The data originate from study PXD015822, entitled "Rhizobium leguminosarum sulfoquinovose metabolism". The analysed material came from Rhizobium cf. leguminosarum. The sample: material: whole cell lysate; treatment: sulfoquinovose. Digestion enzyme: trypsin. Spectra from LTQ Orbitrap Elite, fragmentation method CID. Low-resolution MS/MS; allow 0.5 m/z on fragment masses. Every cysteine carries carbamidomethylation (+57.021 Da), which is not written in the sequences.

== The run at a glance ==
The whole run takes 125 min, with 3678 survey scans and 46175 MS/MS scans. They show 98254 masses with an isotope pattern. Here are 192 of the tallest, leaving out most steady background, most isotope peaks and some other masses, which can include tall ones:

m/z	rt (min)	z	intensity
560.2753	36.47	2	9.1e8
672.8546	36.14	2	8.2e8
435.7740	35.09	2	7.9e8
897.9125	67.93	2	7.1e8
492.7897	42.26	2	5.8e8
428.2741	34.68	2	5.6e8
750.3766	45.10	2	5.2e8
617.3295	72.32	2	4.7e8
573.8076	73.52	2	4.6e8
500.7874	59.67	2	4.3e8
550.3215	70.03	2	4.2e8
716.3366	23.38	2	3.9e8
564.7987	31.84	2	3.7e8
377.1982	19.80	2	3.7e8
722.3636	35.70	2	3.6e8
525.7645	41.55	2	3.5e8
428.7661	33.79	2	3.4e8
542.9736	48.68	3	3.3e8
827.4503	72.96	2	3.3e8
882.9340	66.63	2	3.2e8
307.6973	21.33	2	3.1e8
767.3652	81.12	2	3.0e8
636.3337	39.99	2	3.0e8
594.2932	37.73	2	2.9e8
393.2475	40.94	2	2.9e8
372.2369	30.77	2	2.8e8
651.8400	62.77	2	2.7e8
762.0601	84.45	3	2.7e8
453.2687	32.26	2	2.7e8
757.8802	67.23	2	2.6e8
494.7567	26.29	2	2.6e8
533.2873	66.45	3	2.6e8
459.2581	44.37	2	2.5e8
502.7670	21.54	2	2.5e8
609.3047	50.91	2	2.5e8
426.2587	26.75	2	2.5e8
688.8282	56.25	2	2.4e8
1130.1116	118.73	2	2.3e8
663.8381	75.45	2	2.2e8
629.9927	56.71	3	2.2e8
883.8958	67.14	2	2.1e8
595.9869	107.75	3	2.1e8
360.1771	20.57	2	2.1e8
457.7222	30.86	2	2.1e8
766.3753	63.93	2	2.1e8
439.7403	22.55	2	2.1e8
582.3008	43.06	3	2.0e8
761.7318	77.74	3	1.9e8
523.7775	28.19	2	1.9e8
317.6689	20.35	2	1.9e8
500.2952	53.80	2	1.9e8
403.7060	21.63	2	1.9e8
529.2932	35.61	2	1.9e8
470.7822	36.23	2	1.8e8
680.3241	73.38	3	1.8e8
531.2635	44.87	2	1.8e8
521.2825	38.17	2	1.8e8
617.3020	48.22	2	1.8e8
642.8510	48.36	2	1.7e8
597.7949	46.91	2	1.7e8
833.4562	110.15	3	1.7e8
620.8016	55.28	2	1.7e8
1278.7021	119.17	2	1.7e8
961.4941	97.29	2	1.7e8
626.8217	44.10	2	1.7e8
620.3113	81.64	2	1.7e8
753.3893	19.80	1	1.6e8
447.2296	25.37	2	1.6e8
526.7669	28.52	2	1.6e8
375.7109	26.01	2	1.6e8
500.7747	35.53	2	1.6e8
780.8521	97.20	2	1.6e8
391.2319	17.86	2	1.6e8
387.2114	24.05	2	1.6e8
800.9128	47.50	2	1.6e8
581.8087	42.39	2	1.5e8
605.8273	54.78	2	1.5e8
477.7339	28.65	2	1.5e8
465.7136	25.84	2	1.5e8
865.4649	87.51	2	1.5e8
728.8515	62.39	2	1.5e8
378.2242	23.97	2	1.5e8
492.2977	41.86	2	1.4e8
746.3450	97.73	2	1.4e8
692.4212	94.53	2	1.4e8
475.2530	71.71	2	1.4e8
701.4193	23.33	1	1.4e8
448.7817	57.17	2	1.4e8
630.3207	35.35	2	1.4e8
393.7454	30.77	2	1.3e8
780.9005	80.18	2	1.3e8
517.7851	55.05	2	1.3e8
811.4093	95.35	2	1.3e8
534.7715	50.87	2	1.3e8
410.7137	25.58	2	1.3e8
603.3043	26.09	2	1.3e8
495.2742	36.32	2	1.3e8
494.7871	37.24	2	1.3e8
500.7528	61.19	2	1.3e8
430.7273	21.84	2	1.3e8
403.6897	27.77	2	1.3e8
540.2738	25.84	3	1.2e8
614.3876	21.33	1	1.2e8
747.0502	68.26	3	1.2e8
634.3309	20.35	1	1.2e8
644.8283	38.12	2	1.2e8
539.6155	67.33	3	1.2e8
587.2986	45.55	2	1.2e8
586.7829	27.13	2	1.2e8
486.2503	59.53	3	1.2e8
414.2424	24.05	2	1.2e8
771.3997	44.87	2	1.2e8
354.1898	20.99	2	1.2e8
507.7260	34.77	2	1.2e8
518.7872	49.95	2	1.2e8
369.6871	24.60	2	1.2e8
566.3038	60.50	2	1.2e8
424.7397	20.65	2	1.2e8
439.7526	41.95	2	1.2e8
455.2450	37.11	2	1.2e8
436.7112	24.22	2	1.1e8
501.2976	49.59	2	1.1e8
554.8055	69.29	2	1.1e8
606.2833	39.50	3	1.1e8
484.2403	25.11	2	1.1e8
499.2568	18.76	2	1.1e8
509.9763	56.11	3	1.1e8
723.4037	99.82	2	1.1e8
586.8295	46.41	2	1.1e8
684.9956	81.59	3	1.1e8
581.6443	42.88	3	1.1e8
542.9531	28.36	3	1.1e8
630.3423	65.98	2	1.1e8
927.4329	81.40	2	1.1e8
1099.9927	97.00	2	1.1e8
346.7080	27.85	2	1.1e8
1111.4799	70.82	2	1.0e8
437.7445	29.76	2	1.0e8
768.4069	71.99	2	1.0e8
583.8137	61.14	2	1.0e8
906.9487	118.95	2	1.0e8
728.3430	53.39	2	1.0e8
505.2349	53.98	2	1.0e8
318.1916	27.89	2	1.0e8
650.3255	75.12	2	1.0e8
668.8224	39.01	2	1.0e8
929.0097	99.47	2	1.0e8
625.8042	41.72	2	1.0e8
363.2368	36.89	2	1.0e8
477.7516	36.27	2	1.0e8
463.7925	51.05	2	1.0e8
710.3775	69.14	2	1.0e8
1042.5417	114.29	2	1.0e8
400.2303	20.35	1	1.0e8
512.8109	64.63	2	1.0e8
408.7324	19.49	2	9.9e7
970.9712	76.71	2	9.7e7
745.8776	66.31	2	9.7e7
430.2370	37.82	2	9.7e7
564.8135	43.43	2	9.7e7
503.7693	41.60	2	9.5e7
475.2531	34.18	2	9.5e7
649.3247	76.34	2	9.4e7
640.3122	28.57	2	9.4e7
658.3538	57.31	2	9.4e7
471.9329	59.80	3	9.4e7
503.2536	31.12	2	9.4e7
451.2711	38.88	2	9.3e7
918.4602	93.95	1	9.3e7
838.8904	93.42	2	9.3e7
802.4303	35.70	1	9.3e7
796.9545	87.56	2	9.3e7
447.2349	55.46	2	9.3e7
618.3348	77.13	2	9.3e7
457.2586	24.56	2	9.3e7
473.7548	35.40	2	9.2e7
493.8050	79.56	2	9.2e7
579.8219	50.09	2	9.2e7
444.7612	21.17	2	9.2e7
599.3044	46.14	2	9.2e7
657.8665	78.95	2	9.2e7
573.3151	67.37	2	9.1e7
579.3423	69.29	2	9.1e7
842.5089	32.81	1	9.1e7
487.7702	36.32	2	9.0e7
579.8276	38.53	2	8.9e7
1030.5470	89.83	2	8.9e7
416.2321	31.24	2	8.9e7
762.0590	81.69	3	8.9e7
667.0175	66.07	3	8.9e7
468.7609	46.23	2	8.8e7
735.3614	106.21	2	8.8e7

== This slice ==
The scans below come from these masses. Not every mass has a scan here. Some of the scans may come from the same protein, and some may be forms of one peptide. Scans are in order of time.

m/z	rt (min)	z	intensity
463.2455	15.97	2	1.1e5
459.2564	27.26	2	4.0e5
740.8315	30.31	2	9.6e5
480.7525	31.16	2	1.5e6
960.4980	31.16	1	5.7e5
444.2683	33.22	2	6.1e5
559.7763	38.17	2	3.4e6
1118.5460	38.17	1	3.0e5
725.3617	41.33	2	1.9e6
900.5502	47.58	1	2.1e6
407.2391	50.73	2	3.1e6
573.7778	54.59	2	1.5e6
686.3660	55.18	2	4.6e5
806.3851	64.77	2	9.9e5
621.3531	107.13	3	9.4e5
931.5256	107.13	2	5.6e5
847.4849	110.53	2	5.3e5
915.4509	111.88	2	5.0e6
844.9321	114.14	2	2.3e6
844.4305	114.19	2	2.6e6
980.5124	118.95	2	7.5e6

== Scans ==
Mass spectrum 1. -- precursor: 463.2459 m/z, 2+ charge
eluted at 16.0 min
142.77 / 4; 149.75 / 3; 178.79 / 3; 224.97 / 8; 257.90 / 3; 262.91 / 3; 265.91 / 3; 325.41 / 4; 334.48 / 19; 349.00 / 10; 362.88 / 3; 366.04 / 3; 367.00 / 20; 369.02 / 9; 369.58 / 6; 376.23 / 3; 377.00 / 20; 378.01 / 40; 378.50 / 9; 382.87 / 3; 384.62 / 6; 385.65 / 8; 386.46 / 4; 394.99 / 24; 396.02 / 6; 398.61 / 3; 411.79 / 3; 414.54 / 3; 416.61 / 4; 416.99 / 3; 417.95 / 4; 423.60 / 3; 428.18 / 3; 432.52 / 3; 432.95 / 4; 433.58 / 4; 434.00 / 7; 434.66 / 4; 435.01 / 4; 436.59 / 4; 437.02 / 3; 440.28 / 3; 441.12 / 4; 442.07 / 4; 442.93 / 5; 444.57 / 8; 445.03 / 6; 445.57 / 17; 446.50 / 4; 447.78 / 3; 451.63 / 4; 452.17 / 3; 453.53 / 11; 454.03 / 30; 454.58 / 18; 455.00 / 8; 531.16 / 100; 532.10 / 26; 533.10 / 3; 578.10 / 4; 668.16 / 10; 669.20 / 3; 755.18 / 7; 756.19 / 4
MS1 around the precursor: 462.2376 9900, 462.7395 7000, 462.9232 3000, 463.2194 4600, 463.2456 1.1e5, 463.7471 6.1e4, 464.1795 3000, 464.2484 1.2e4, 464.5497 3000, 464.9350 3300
Fragment annotation: 434.00 y4, 531.16 y5 +P, 668.16 y6 +H, 334.48 y6(2+), 755.18 y7 +S, 378.01 y7(2+), 257.90 b3 +GLS, 394.99 b4 +H, 416.99 y4-17, 369.02 y7-18(2+), 377.00 b4-18, 367.00 a4 or b8-18(2+), 454.03 p-18(2+), 396.02 b4+i, 532.10 y5+i, 669.20 y6+i, 756.19 y7+i
Ranking:
1. GLSHPATSR (0.99)

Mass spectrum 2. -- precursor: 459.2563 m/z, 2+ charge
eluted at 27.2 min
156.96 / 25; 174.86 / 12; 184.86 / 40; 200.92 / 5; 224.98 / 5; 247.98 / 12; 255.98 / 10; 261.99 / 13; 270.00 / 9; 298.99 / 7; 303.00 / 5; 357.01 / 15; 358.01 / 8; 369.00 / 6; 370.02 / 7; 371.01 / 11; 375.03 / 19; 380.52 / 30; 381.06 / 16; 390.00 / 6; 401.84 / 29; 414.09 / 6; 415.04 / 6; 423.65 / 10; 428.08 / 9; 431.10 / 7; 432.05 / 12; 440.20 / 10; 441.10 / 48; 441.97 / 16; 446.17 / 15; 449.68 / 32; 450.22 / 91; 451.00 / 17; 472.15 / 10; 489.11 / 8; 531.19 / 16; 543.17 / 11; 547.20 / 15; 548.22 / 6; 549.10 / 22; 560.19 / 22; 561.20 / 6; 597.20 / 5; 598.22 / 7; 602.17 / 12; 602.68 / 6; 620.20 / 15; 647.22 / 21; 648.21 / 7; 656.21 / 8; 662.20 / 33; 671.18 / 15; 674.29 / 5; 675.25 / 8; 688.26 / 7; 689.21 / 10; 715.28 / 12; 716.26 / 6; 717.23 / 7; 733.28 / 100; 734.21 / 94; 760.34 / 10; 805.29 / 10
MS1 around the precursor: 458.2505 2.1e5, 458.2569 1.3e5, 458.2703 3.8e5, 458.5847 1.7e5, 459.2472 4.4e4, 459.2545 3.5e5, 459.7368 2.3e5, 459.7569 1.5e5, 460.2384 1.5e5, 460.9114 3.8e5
Fragment annotation: 174.86 y1 +R, 261.99 y2 +S, 375.03 y3 +I, 446.17 y4 +A, 547.20 y5 +T, 662.20 y6 +D, 733.28 y7 +A, 423.65 y8(2+) +L, 184.86 b2 +AL, 255.98 b3 +A, 371.01 b4 +D, 472.15 b5 +T, 543.17 b6 +A, 656.21 b7 +I, 156.96 a2 or y1-18, 715.28 y7-18 or a8, 450.22 p-18(2+), 548.22 y5+i
Ranking:
1. ALADTAISR (0.99)

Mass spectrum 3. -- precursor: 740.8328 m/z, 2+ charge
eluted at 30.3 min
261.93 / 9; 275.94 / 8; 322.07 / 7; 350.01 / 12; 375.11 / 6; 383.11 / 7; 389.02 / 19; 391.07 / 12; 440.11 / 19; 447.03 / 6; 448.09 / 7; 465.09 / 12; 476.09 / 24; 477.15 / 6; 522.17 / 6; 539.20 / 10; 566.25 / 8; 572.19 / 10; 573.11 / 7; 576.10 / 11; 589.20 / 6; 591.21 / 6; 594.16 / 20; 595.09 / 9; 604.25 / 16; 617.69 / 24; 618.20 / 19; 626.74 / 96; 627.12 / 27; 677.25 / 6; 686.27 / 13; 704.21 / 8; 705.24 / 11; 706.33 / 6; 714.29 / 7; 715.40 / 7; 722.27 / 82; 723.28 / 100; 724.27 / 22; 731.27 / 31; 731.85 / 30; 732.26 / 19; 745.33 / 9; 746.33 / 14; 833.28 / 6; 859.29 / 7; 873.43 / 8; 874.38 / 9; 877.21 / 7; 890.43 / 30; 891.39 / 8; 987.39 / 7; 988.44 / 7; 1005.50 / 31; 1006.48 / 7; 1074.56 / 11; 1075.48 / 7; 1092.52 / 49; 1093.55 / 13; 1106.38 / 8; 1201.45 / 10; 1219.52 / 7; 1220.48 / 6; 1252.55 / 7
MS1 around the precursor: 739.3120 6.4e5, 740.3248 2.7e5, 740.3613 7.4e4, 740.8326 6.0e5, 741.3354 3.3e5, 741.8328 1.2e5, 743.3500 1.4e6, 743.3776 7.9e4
Fragment annotation: 261.93 y2 +DK, 375.11 y3 +L, 604.25 y5 +QT, 833.28 y7 +TQ, 890.43 y8 +G, 1005.50 y9 +D, 1092.52 y10 +S, 1252.55 y11 +C, 626.74 y11(2+), 389.02 b3 +DLC, 591.21 b5 +SD, 877.21 b8 +GTQ, 1106.38 b10 +QT, 1219.52 b11 +L, 714.29 y6-18, 715.40 y6-17, 873.43 y8-17, 859.29 b8-18, 1201.45 b11-18, 448.09 a4, 476.09 b4 or y4, 731.85 p-18(2+), 891.39 y8+i, 1006.48 y9+i, 1093.55 y10+i, 1220.48 b11+i
Ranking:
1. DLCSDGTQQTLDK (0.99)

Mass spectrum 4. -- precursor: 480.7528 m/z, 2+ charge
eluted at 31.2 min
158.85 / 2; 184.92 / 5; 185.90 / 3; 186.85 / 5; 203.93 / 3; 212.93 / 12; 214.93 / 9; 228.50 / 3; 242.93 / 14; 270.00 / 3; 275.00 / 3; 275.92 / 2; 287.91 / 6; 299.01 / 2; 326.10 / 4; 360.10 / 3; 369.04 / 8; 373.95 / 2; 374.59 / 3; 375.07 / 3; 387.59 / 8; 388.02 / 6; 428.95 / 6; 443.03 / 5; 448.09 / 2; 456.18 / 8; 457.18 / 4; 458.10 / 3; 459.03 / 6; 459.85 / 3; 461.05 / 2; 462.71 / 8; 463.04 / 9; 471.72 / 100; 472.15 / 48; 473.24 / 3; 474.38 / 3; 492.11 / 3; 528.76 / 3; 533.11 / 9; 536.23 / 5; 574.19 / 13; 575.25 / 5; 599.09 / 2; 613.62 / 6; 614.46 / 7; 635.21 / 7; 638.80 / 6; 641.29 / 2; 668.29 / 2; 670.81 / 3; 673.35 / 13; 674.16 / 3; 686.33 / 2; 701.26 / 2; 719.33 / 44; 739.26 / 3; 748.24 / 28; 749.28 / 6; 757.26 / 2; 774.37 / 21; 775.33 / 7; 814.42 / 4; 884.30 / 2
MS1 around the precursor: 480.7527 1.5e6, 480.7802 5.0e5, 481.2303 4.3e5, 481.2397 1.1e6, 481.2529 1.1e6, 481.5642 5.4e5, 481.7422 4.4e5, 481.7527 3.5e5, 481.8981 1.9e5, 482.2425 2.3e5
Fragment annotation: 203.93 y2 +GK, 275.00 y3 +A, 574.19 y6 +DAI, 673.35 y7 +V, 774.37 y8 +T, 287.91 b3 +DAT, 686.33 b7, 814.42 b9 +AG, 270.00 b3-18, 369.04 b4-18, 668.29 b7-18, 739.26 b8-18, 471.72 p-18(2+), 575.25 y6+i, 674.16 y7+i, 775.33 y8+i
Ranking:
1. DATVDAIAGK (0.99)

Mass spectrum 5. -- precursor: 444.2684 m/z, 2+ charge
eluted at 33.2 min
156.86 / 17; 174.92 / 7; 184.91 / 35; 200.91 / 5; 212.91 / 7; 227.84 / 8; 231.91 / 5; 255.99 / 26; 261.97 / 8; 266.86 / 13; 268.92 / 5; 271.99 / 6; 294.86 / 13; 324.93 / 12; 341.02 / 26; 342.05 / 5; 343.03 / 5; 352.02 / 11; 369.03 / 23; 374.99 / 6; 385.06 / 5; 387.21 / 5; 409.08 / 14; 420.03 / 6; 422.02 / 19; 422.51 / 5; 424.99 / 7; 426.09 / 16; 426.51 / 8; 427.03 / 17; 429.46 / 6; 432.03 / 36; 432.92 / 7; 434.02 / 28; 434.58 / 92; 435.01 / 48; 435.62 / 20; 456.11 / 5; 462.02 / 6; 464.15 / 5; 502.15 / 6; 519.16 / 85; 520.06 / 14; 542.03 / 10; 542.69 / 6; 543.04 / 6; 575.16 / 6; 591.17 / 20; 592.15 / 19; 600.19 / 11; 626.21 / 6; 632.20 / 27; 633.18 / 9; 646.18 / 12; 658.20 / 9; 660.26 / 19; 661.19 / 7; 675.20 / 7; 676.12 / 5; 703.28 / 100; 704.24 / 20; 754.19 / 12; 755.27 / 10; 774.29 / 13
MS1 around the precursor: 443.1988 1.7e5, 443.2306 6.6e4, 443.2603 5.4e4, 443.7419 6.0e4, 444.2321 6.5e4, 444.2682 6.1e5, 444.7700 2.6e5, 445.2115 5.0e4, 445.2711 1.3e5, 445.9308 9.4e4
Fragment annotation: 174.92 y1 +R, 261.97 y2 +S, 374.99 y3 +I, 432.03 y4 +G, 519.16 y5 +S, 632.20 y6 +I, 703.28 y7 +A, 774.29 y8 +A, 184.91 b2 +IA, 255.99 b3 +A, 369.03 b4 +I, 456.11 b5 +S, 626.21 b7 +GI, 502.15 y5-17, 156.86 y1-18 or a2, 352.02 y7(2+) or b4-17, 435.01 p-18(2+), 432.92 y4+i, 520.06 y5+i, 633.18 y6+i, 704.24 y7+i
Ranking:
1. IAAISGISR (0.99)

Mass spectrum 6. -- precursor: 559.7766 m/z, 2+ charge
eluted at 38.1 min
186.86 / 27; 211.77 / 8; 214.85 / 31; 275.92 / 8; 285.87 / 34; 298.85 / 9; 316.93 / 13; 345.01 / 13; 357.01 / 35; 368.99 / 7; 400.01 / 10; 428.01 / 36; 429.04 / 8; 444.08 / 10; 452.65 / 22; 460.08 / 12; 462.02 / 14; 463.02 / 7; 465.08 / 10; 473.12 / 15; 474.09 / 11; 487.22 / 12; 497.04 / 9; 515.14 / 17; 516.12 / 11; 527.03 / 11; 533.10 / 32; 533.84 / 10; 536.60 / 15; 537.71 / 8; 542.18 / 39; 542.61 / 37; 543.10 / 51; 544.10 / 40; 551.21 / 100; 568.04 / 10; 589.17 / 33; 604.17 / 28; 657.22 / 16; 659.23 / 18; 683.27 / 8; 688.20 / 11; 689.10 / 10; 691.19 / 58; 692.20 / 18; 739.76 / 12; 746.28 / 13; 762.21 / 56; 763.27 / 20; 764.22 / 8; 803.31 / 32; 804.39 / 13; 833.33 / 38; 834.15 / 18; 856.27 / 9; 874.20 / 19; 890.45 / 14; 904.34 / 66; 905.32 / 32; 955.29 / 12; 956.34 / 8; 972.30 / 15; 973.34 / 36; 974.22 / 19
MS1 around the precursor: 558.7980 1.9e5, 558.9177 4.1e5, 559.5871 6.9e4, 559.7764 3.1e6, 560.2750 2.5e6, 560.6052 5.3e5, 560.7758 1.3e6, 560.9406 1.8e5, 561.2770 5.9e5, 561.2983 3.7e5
Fragment annotation: 275.92 y2 +EK, 462.02 y3 +W, 533.10 y4 +A, 604.17 y5 +A, 691.19 y6 +S, 762.21 y7 +A, 833.33 y8 +A, 904.34 y9 +A, 452.65 y9(2+), 214.85 b2 +DV, 285.87 b3 +A, 357.01 b4 +A, 428.01 b5 +A, 515.14 b6 +S, 657.22 b8 +AA, 972.30 b10 +WE, 444.08 y3-18, 497.04 b6-18, 568.04 b7-18, 429.04 b5+i, 692.20 y6+i, 763.27 y7+i, 834.15 y8+i, 905.32 y9+i
Ranking:
1. DVAAASAAWEK (0.99)

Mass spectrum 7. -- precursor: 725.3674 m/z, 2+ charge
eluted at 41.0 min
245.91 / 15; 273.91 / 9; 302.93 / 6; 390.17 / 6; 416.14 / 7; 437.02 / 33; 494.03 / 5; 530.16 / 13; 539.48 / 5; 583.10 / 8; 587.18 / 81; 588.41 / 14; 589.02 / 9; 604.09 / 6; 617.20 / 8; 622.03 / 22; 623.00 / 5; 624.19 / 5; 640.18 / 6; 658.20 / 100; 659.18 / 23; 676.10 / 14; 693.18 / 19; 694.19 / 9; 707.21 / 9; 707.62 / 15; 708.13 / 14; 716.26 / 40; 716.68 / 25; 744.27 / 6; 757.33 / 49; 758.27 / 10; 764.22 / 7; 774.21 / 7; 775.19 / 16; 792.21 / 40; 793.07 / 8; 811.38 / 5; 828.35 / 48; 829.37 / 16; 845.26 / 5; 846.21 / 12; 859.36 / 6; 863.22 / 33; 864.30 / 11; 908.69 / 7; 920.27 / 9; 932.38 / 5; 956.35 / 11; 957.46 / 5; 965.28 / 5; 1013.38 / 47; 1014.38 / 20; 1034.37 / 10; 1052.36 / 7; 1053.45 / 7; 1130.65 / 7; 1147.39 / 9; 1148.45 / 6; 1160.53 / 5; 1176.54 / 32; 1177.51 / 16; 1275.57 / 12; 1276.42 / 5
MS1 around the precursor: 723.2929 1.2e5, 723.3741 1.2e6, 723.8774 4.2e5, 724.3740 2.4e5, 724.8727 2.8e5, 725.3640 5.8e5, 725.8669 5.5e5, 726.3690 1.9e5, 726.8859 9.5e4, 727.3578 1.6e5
Fragment annotation: 302.93 y2 +QR, 416.14 y3 +I, 530.16 y4 +N, 587.18 y5 +G, 658.20 y6 +A, 757.33 y7 +V, 828.35 y8 +A, 956.35 y9 +Q, 1013.38 y10 +G, 1176.54 y11 +Y, 589.02 y11(2+), 273.91 b2 +CL, 437.02 b3 +Y, 494.03 b4 +G, 622.03 b5 +Q, 693.18 b6 +A, 792.21 b7 +V, 863.22 b8 +A, 920.27 b9 +G, 1034.37 b10 +N, 1147.39 b11 +I, 1275.57 b12 +Q, 640.18 y6-18, 811.38 y8-17, 604.09 b5-18, 676.10 b6-17, 774.21 b7-18, 775.19 b7-17, 845.26 b8-18, 846.21 b8-17, 245.91 a2, 764.22 a7, 716.26 p-18(2+), 623.00 b5+i, 659.18 y6+i, 694.19 b6+i, 758.27 y7+i, 793.07 b7+i, 829.37 y8+i, 864.30 b8+i, 957.46 y9+i, 1014.38 y10+i, 1148.45 b11+i, 1177.51 y11+i, 1276.42 b12+i
Ranking:
1. CLYGQAVAGNIQR (0.99)

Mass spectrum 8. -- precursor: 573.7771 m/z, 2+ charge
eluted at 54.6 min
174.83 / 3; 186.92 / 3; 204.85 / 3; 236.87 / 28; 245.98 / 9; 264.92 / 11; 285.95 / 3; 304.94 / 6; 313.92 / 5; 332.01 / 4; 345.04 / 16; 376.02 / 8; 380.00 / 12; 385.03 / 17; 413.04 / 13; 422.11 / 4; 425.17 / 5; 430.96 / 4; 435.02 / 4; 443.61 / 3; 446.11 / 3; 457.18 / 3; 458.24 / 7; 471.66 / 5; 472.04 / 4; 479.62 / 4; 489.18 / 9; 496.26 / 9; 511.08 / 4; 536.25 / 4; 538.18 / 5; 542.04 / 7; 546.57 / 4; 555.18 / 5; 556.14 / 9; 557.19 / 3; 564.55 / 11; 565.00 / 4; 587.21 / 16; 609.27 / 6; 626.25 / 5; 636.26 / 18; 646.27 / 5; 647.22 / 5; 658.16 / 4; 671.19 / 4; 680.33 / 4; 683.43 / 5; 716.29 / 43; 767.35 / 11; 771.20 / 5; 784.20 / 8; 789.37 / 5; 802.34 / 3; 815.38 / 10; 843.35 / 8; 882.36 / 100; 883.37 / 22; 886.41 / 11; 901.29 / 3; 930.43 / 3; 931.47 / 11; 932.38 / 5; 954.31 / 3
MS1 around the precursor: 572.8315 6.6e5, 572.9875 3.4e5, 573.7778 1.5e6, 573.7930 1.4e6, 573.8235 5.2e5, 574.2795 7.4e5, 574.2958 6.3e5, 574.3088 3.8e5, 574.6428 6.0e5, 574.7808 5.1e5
Fragment annotation: 376.02 y4, 489.18 y5 +I, 636.26 y6 +F, 767.35 y7 +M, 882.36 y8 +D, 264.92 b2 +TY, 380.00 b3 +D, 511.08 b4 +M, 658.16 b5 +F, 771.20 b6 +I, 236.87 a2, 901.29 a8, 564.55 p-18(2+), 883.37 y8+i
Ranking:
1. TYDMFIASAK (0.99)

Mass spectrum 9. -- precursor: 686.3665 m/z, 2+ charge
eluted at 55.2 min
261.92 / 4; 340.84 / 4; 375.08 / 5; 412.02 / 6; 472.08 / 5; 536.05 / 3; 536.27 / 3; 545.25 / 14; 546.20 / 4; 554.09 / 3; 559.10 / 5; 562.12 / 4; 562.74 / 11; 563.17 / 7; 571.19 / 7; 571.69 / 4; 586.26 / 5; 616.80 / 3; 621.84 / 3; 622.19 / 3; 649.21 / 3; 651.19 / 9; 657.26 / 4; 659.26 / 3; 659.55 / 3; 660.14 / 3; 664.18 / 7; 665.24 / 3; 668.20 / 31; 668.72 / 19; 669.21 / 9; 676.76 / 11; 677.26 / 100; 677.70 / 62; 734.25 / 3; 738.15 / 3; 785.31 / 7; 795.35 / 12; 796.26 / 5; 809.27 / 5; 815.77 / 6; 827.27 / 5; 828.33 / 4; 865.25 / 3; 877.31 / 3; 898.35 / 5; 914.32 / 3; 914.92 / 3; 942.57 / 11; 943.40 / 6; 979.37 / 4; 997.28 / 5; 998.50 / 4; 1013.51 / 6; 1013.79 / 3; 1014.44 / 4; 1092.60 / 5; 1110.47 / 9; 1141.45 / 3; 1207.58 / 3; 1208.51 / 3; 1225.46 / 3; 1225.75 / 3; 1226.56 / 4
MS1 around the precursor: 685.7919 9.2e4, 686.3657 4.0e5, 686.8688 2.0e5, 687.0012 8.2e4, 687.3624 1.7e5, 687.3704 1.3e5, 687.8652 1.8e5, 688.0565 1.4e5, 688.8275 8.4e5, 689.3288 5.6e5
Fragment annotation: 261.92 y2 +DK, 375.08 y3 +L, 545.25 y5 +GL, 795.35 y7 +LH, 942.57 y8 +F, 1013.51 y9 +A, 1141.45 y10 +Q, 571.19 y10(2+), 621.84 y11(2+) +T, 827.27 b7, 1110.47 b10 +GLL, 664.18 y6-18, 412.02 b4-18, 559.10 b5-18, 809.27 b7-18, 979.37 b9-18, 1207.58 b11-18, 1208.51 b11-17, 562.74 y10-18(2+) or y10-17(2+), 677.26 p-18(2+), 546.20 y5+i, 796.26 y7+i, 828.33 b7+i, 943.40 y8+i
Ranking:
1. ETQAFLHGLLDK (0.50)
2. ETQAFLHGLIDK (0.50)
Mass alone cannot separate the I and L versions.

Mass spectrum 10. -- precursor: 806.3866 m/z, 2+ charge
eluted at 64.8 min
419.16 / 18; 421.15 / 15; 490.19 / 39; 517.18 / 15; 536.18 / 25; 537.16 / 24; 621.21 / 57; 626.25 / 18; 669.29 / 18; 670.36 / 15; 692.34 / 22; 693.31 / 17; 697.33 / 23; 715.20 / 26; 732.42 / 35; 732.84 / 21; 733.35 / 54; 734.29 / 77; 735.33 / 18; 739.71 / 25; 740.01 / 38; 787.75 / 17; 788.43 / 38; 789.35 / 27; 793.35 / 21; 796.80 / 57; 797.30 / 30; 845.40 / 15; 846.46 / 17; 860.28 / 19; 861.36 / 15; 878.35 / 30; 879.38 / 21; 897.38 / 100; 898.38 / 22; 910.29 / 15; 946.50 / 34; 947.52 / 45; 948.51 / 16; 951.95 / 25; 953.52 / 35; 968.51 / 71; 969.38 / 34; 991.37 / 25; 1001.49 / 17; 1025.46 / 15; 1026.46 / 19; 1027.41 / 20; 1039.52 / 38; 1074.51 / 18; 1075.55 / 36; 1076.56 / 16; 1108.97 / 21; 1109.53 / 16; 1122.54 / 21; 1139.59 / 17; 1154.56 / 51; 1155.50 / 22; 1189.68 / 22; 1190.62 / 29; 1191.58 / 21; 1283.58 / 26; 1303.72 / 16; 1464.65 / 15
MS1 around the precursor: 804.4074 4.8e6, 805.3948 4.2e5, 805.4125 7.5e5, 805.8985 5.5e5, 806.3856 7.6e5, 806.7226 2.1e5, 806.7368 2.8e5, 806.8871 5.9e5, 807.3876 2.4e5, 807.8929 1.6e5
Fragment annotation: 419.16 y4, 490.19 y5 +A, 621.21 y6 +M, 734.29 y7 +L, 897.38 y8 +Y, 968.51 y9 +A, 1039.52 y10 +A, 1154.56 y11 +D, 1283.58 y12 +E, 715.20 b8, 878.35 b9 +Y, 991.37 b10 +L, 1122.54 b11 +M, 626.25 b7-18, 697.33 b8-18, 860.28 b9-18, 797.30 p-18(2+), 735.33 y7+i, 898.38 y8+i, 969.38 y9+i, 1155.50 y11+i
Ranking:
1. LGSAEDAAYLMANASK (0.99)

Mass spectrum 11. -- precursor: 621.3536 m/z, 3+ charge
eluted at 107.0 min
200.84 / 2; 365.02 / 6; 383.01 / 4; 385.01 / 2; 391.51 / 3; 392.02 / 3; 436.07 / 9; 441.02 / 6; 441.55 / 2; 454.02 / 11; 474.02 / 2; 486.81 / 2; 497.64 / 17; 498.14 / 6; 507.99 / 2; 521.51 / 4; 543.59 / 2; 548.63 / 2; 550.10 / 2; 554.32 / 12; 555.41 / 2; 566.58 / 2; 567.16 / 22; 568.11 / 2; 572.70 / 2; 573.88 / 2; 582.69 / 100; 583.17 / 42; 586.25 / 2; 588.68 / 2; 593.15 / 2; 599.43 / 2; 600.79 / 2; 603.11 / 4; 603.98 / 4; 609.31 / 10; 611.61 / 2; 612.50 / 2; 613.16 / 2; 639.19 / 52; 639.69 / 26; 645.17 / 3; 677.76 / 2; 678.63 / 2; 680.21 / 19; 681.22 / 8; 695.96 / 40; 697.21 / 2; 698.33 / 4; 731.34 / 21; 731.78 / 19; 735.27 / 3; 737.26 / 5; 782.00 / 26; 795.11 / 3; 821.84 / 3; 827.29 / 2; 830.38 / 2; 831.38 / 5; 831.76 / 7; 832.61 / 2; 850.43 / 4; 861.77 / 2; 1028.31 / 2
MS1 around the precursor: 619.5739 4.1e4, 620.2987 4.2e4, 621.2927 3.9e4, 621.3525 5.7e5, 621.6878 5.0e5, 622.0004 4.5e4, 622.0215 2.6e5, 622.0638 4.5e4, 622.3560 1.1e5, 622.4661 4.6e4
Fragment annotation: 497.64 y9(2+), 554.32 y10(2+) +I, 582.69 y11(2+) +G, 639.19 y12(2+) +L, 695.96 y13(2+) +L, 731.34 y14(2+) +A, 782.00 y15(2+) +T, 831.76 y16(2+) +V, 698.33 b7, 609.31 b12(2+), 795.11 b16(2+), 567.16 b6-18, 680.21 b7-18, 568.11 b6-18+i, 681.22 b7-18+i
Ranking:
1. EAVTALLGILVHGAENVR (0.99)

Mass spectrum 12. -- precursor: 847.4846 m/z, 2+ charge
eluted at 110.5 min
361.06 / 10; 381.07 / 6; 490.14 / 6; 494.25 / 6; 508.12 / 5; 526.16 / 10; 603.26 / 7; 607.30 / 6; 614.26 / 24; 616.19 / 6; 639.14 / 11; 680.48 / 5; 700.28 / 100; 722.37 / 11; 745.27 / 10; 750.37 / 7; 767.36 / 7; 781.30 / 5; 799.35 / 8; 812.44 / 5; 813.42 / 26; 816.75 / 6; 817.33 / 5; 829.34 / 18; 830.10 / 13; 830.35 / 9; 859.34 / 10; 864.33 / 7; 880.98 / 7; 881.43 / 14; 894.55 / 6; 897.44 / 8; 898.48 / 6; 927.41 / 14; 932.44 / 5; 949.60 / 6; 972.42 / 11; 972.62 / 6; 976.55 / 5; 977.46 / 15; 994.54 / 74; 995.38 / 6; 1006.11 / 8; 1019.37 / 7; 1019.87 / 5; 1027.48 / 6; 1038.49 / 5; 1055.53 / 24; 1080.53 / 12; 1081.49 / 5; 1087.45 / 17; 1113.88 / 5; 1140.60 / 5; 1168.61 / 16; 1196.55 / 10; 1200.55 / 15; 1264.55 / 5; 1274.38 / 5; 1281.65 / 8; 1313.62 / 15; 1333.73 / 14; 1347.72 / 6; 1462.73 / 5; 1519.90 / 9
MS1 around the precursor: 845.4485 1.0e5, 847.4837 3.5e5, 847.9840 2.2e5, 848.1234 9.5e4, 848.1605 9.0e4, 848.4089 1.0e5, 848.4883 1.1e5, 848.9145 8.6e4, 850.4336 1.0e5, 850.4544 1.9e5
Fragment annotation: 361.06 y2 +WR, 490.14 y3 +E, 603.26 y4 +L, 700.28 y5 +P, 813.42 y6 +I, 927.41 y7 +N, 1055.53 y8 +Q, 1168.61 y9 +L, 1281.65 y10 +L, 526.16 b5, 767.36 b7 +LQ, 881.43 b8 +N, 994.54 b9 +I, 1333.73 b12 +PLE, 1519.90 b13 +W, 1038.49 y8-17, 1264.55 y10-17, 508.12 b5-18, 750.37 b7-17, 864.33 b8-17, 976.55 b9-18, 977.46 b9-17, 995.38 b9+i
Ranking:
1. ADLLLLQNIPLEWR (0.99)

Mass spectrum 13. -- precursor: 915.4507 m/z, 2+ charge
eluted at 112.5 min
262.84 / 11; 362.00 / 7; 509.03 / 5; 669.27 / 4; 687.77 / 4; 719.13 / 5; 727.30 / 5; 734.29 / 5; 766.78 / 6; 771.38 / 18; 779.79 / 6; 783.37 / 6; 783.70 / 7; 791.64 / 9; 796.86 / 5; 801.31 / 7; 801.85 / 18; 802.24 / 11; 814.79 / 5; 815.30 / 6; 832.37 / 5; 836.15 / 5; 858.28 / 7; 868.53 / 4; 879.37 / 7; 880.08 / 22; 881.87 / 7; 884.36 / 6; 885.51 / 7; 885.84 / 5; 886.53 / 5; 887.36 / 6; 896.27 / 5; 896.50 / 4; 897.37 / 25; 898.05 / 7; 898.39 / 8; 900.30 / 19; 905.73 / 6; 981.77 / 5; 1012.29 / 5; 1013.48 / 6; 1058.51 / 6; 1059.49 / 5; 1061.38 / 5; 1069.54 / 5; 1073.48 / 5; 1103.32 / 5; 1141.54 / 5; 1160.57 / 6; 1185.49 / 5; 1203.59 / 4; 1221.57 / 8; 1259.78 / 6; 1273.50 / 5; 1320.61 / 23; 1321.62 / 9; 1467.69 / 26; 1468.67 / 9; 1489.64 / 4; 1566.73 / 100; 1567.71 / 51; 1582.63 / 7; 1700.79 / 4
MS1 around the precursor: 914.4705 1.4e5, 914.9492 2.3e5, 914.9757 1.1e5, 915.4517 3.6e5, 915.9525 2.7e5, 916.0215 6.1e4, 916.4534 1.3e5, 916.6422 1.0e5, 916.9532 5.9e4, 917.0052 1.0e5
Fragment annotation: none
Ranking: no confident match

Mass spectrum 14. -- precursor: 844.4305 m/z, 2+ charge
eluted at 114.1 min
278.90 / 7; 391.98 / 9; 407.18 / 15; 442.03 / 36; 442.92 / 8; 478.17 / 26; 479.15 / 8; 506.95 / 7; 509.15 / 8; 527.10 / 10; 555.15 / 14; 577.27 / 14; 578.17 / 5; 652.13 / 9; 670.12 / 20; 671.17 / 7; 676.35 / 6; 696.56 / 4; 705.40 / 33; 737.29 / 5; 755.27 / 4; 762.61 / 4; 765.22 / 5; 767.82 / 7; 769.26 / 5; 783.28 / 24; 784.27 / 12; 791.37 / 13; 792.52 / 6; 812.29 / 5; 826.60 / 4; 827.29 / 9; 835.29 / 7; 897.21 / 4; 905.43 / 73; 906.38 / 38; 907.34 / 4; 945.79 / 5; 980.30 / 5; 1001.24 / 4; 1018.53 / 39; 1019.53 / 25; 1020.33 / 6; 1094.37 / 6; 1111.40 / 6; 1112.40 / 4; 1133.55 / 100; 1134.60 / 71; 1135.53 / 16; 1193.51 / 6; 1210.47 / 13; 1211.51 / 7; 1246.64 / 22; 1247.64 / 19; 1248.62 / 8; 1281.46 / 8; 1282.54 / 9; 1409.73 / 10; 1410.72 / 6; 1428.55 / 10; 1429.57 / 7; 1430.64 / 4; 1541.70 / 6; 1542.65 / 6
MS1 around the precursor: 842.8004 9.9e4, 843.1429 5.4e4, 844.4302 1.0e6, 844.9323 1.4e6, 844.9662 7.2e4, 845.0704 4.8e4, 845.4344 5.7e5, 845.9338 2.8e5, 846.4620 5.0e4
Fragment annotation: 407.18 y3 +FLK, 478.17 y4 +A, 577.27 y5 +V, 676.35 y6 +V, 791.37 y7 +D, 905.43 y8 +N, 1018.53 y9 +I, 1133.55 y10 +D, 1246.64 y11 +L, 1409.73 y12 +Y, 705.40 y12(2+), 278.90 b2 +YD, 442.03 b3 +Y, 555.15 b4 +L, 670.12 b5 +D, 783.28 b6 +I, 897.21 b7 +N, 1111.40 b9 +DV, 1210.47 b10 +V, 1281.46 b11 +A, 1428.55 b12 +F, 1541.70 b13 +L, 652.13 b5-18, 765.22 b6-18, 1094.37 b9-17, 1193.51 b10-17, 527.10 a4, 755.27 a6, 442.92 b3+i, 479.15 y4+i, 578.17 y5+i, 671.17 b5+i, 784.27 b6+i, 792.52 y7+i, 906.38 y8+i, 1019.53 y9+i, 1112.40 b9+i, 1134.60 y10+i, 1211.51 b10+i, 1247.64 y11+i, 1429.57 b12+i, 1542.65 b13+i
Ranking:
1. YDYLDINDVVAFLK (0.99)

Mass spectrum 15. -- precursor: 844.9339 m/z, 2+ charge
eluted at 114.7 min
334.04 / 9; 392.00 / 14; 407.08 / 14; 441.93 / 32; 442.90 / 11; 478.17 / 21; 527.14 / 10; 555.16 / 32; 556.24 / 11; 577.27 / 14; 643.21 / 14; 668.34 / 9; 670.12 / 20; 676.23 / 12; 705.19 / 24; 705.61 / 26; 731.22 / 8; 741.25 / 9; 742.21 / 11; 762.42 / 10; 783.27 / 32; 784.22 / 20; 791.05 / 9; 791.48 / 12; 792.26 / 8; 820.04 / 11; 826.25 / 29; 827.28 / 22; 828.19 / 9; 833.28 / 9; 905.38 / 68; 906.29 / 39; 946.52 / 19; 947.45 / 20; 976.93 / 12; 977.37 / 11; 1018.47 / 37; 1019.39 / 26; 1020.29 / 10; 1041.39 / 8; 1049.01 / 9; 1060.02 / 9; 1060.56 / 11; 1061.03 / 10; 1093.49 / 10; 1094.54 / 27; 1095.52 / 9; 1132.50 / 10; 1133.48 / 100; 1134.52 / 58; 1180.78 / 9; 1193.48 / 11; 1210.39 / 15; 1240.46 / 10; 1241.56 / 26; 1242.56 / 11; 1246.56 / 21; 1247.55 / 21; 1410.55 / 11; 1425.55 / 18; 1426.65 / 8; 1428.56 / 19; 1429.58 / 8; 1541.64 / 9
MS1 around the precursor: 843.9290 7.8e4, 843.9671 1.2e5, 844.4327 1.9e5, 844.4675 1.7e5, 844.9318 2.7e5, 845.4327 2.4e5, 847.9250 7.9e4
Fragment annotation: 407.08 y3 +FLK, 478.17 y4 +A, 577.27 y5 +V, 676.23 y6 +V, 791.48 y7 +D, 905.38 y8 +N, 1018.47 y9 +I, 1133.48 y10 +D, 1246.56 y11 +L, 441.93 b3 +YDY, 555.16 b4 +L, 670.12 b5 +D, 783.27 b6 +I, 1210.39 b10, 1428.56 b12 +AF, 1541.64 b13 +L, 1193.48 b10-17, 1410.55 b12-18, 527.14 a4, 442.90 b3+i, 556.24 b4+i, 784.22 b6+i, 906.29 y8+i, 1019.39 y9+i, 1134.52 y10+i, 1247.55 y11+i, 1429.58 b12+i
Ranking:
1. YDYLDINDVVAFLK with an M+1 precursor (0.99)

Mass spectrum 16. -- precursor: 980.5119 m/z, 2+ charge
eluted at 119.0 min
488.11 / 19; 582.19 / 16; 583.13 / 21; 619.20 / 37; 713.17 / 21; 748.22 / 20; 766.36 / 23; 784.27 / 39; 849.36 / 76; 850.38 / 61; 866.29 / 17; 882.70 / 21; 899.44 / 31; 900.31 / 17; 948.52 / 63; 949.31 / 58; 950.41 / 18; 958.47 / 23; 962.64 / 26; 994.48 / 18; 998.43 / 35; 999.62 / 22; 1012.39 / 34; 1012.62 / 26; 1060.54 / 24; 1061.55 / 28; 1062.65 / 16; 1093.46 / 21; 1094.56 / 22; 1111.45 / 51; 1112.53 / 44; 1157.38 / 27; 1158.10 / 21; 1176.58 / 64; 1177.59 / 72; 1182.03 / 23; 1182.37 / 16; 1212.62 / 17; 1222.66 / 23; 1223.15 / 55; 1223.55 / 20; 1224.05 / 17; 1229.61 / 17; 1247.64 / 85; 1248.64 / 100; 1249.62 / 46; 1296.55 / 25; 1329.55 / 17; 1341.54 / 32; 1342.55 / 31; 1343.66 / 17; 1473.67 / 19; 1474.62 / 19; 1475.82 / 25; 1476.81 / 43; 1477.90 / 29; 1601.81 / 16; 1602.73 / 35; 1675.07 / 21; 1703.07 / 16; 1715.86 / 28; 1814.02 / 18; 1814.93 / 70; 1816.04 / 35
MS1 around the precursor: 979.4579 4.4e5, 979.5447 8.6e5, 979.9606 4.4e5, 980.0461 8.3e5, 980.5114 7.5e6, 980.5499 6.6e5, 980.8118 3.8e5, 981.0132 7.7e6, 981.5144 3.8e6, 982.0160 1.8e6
Fragment annotation: 488.11 y4, 619.20 y5 +M, 748.22 y6 +E, 849.36 y7 +T, 948.52 y8 +V, 1061.55 y9 +L, 1176.58 y10 +D, 1247.64 y11 +A, 1475.82 y13 +DI, 713.17 b6, 784.27 b7 +A, 899.44 b8 +D, 1012.39 b9 +L, 1111.45 b10 +V, 1212.62 b11 +T, 1341.54 b12 +E, 1601.81 b14 +ME, 1229.61 y11-18, 582.19 b5-18, 766.36 b7-18, 994.48 b9-18, 1093.46 b10-18, 1814.02 b16 or y16-17, 900.31 b8+i, 1062.65 y9+i, 1112.53 b10+i, 1342.55 b12+i
Ranking:
1. EELIDIADLVTEMELVK (0.99)

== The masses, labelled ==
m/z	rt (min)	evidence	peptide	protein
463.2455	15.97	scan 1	GLSHPATSR	NAD(P) transhydrogenase subunit beta (A0A154ISH1)
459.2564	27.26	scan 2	ALADTAISR	GNAT family N-acetyltransferase (A0ABD7PQK5)
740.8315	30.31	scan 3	DLCSDGTQQTLDK	Imelysin-like domain-containing protein (A0A7Y2R2S6)
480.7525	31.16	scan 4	DATVDAIAGK	Imelysin-like domain-containing protein (A0A7Y2R2S6)
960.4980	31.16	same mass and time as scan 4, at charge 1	DATVDAIAGK	Imelysin-like domain-containing protein (A0A7Y2R2S6)
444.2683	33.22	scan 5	IAAISGISR	GNAT family N-acetyltransferase (A0ABD7PQK5)
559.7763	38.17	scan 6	DVAAASAAWEK	cobO
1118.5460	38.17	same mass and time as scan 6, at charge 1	DVAAASAAWEK	cobO
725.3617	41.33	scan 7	CLYGQAVAGNIQR	Imelysin-like domain-containing protein (A0A7Y2R2S6)
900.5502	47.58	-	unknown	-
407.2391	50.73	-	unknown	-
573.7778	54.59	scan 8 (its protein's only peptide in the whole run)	TYDMFIASAK	Cytochrome-c oxidase (A0A154IS70) (rests on one peptide)
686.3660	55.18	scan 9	ETQAFLHGLLDK (I or L uncertain)	GNAT family N-acetyltransferase (A0ABD7PQK5)
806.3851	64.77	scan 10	LGSAEDAAYLMANASK	NAD(P) transhydrogenase subunit beta (A0A154ISH1)
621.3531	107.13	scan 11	EAVTALLGILVHGAENVR	Imelysin-like domain-containing protein (A0A7Y2R2S6)
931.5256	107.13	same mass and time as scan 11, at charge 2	EAVTALLGILVHGAENVR	Imelysin-like domain-containing protein (A0A7Y2R2S6)
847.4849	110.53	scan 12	ADLLLLQNIPLEWR	GNAT family N-acetyltransferase (A0ABD7PQK5)
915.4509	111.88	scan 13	unknown	-
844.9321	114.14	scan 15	YDYLDINDVVAFLK with an M+1 precursor	cobO
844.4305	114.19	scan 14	YDYLDINDVVAFLK	cobO
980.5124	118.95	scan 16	EELIDIADLVTEMELVK	cobO

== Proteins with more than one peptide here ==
- Scans 1 and 10: 2 peptides of NAD(P) transhydrogenase subunit beta (A4A59_06615, A0A154ISH1, Rhizobium leguminosarum). These scans cover residues 22-30 and 293-308 of its 464 residues.
- Scans 2, 5, 9 and 12: 4 peptides of GNAT family N-acetyltransferase (ELI19_06735, A0ABD7PQK5, Rhizobium leguminosarum). These scans cover residues 17-25, 153-166, 261-272 and 297-305 of its 413 residues.
- Scans 3, 4, 7 and 11: 4 peptides of Imelysin-like domain-containing protein (HLI17_08225, A0A7Y2R2S6, Rhizobium laguerreae). These scans cover residues 67-79, 136-145, 176-188 and 222-239 of its 366 residues.
- Scans 6, 14, 15 and 16: 3 peptides of Corrinoid adenosyltransferase (cobO, A0A7Y2W5N1, Rhizobium laguerreae). These scans cover residues 120-130, 154-167 and 185-201 of its 216 residues.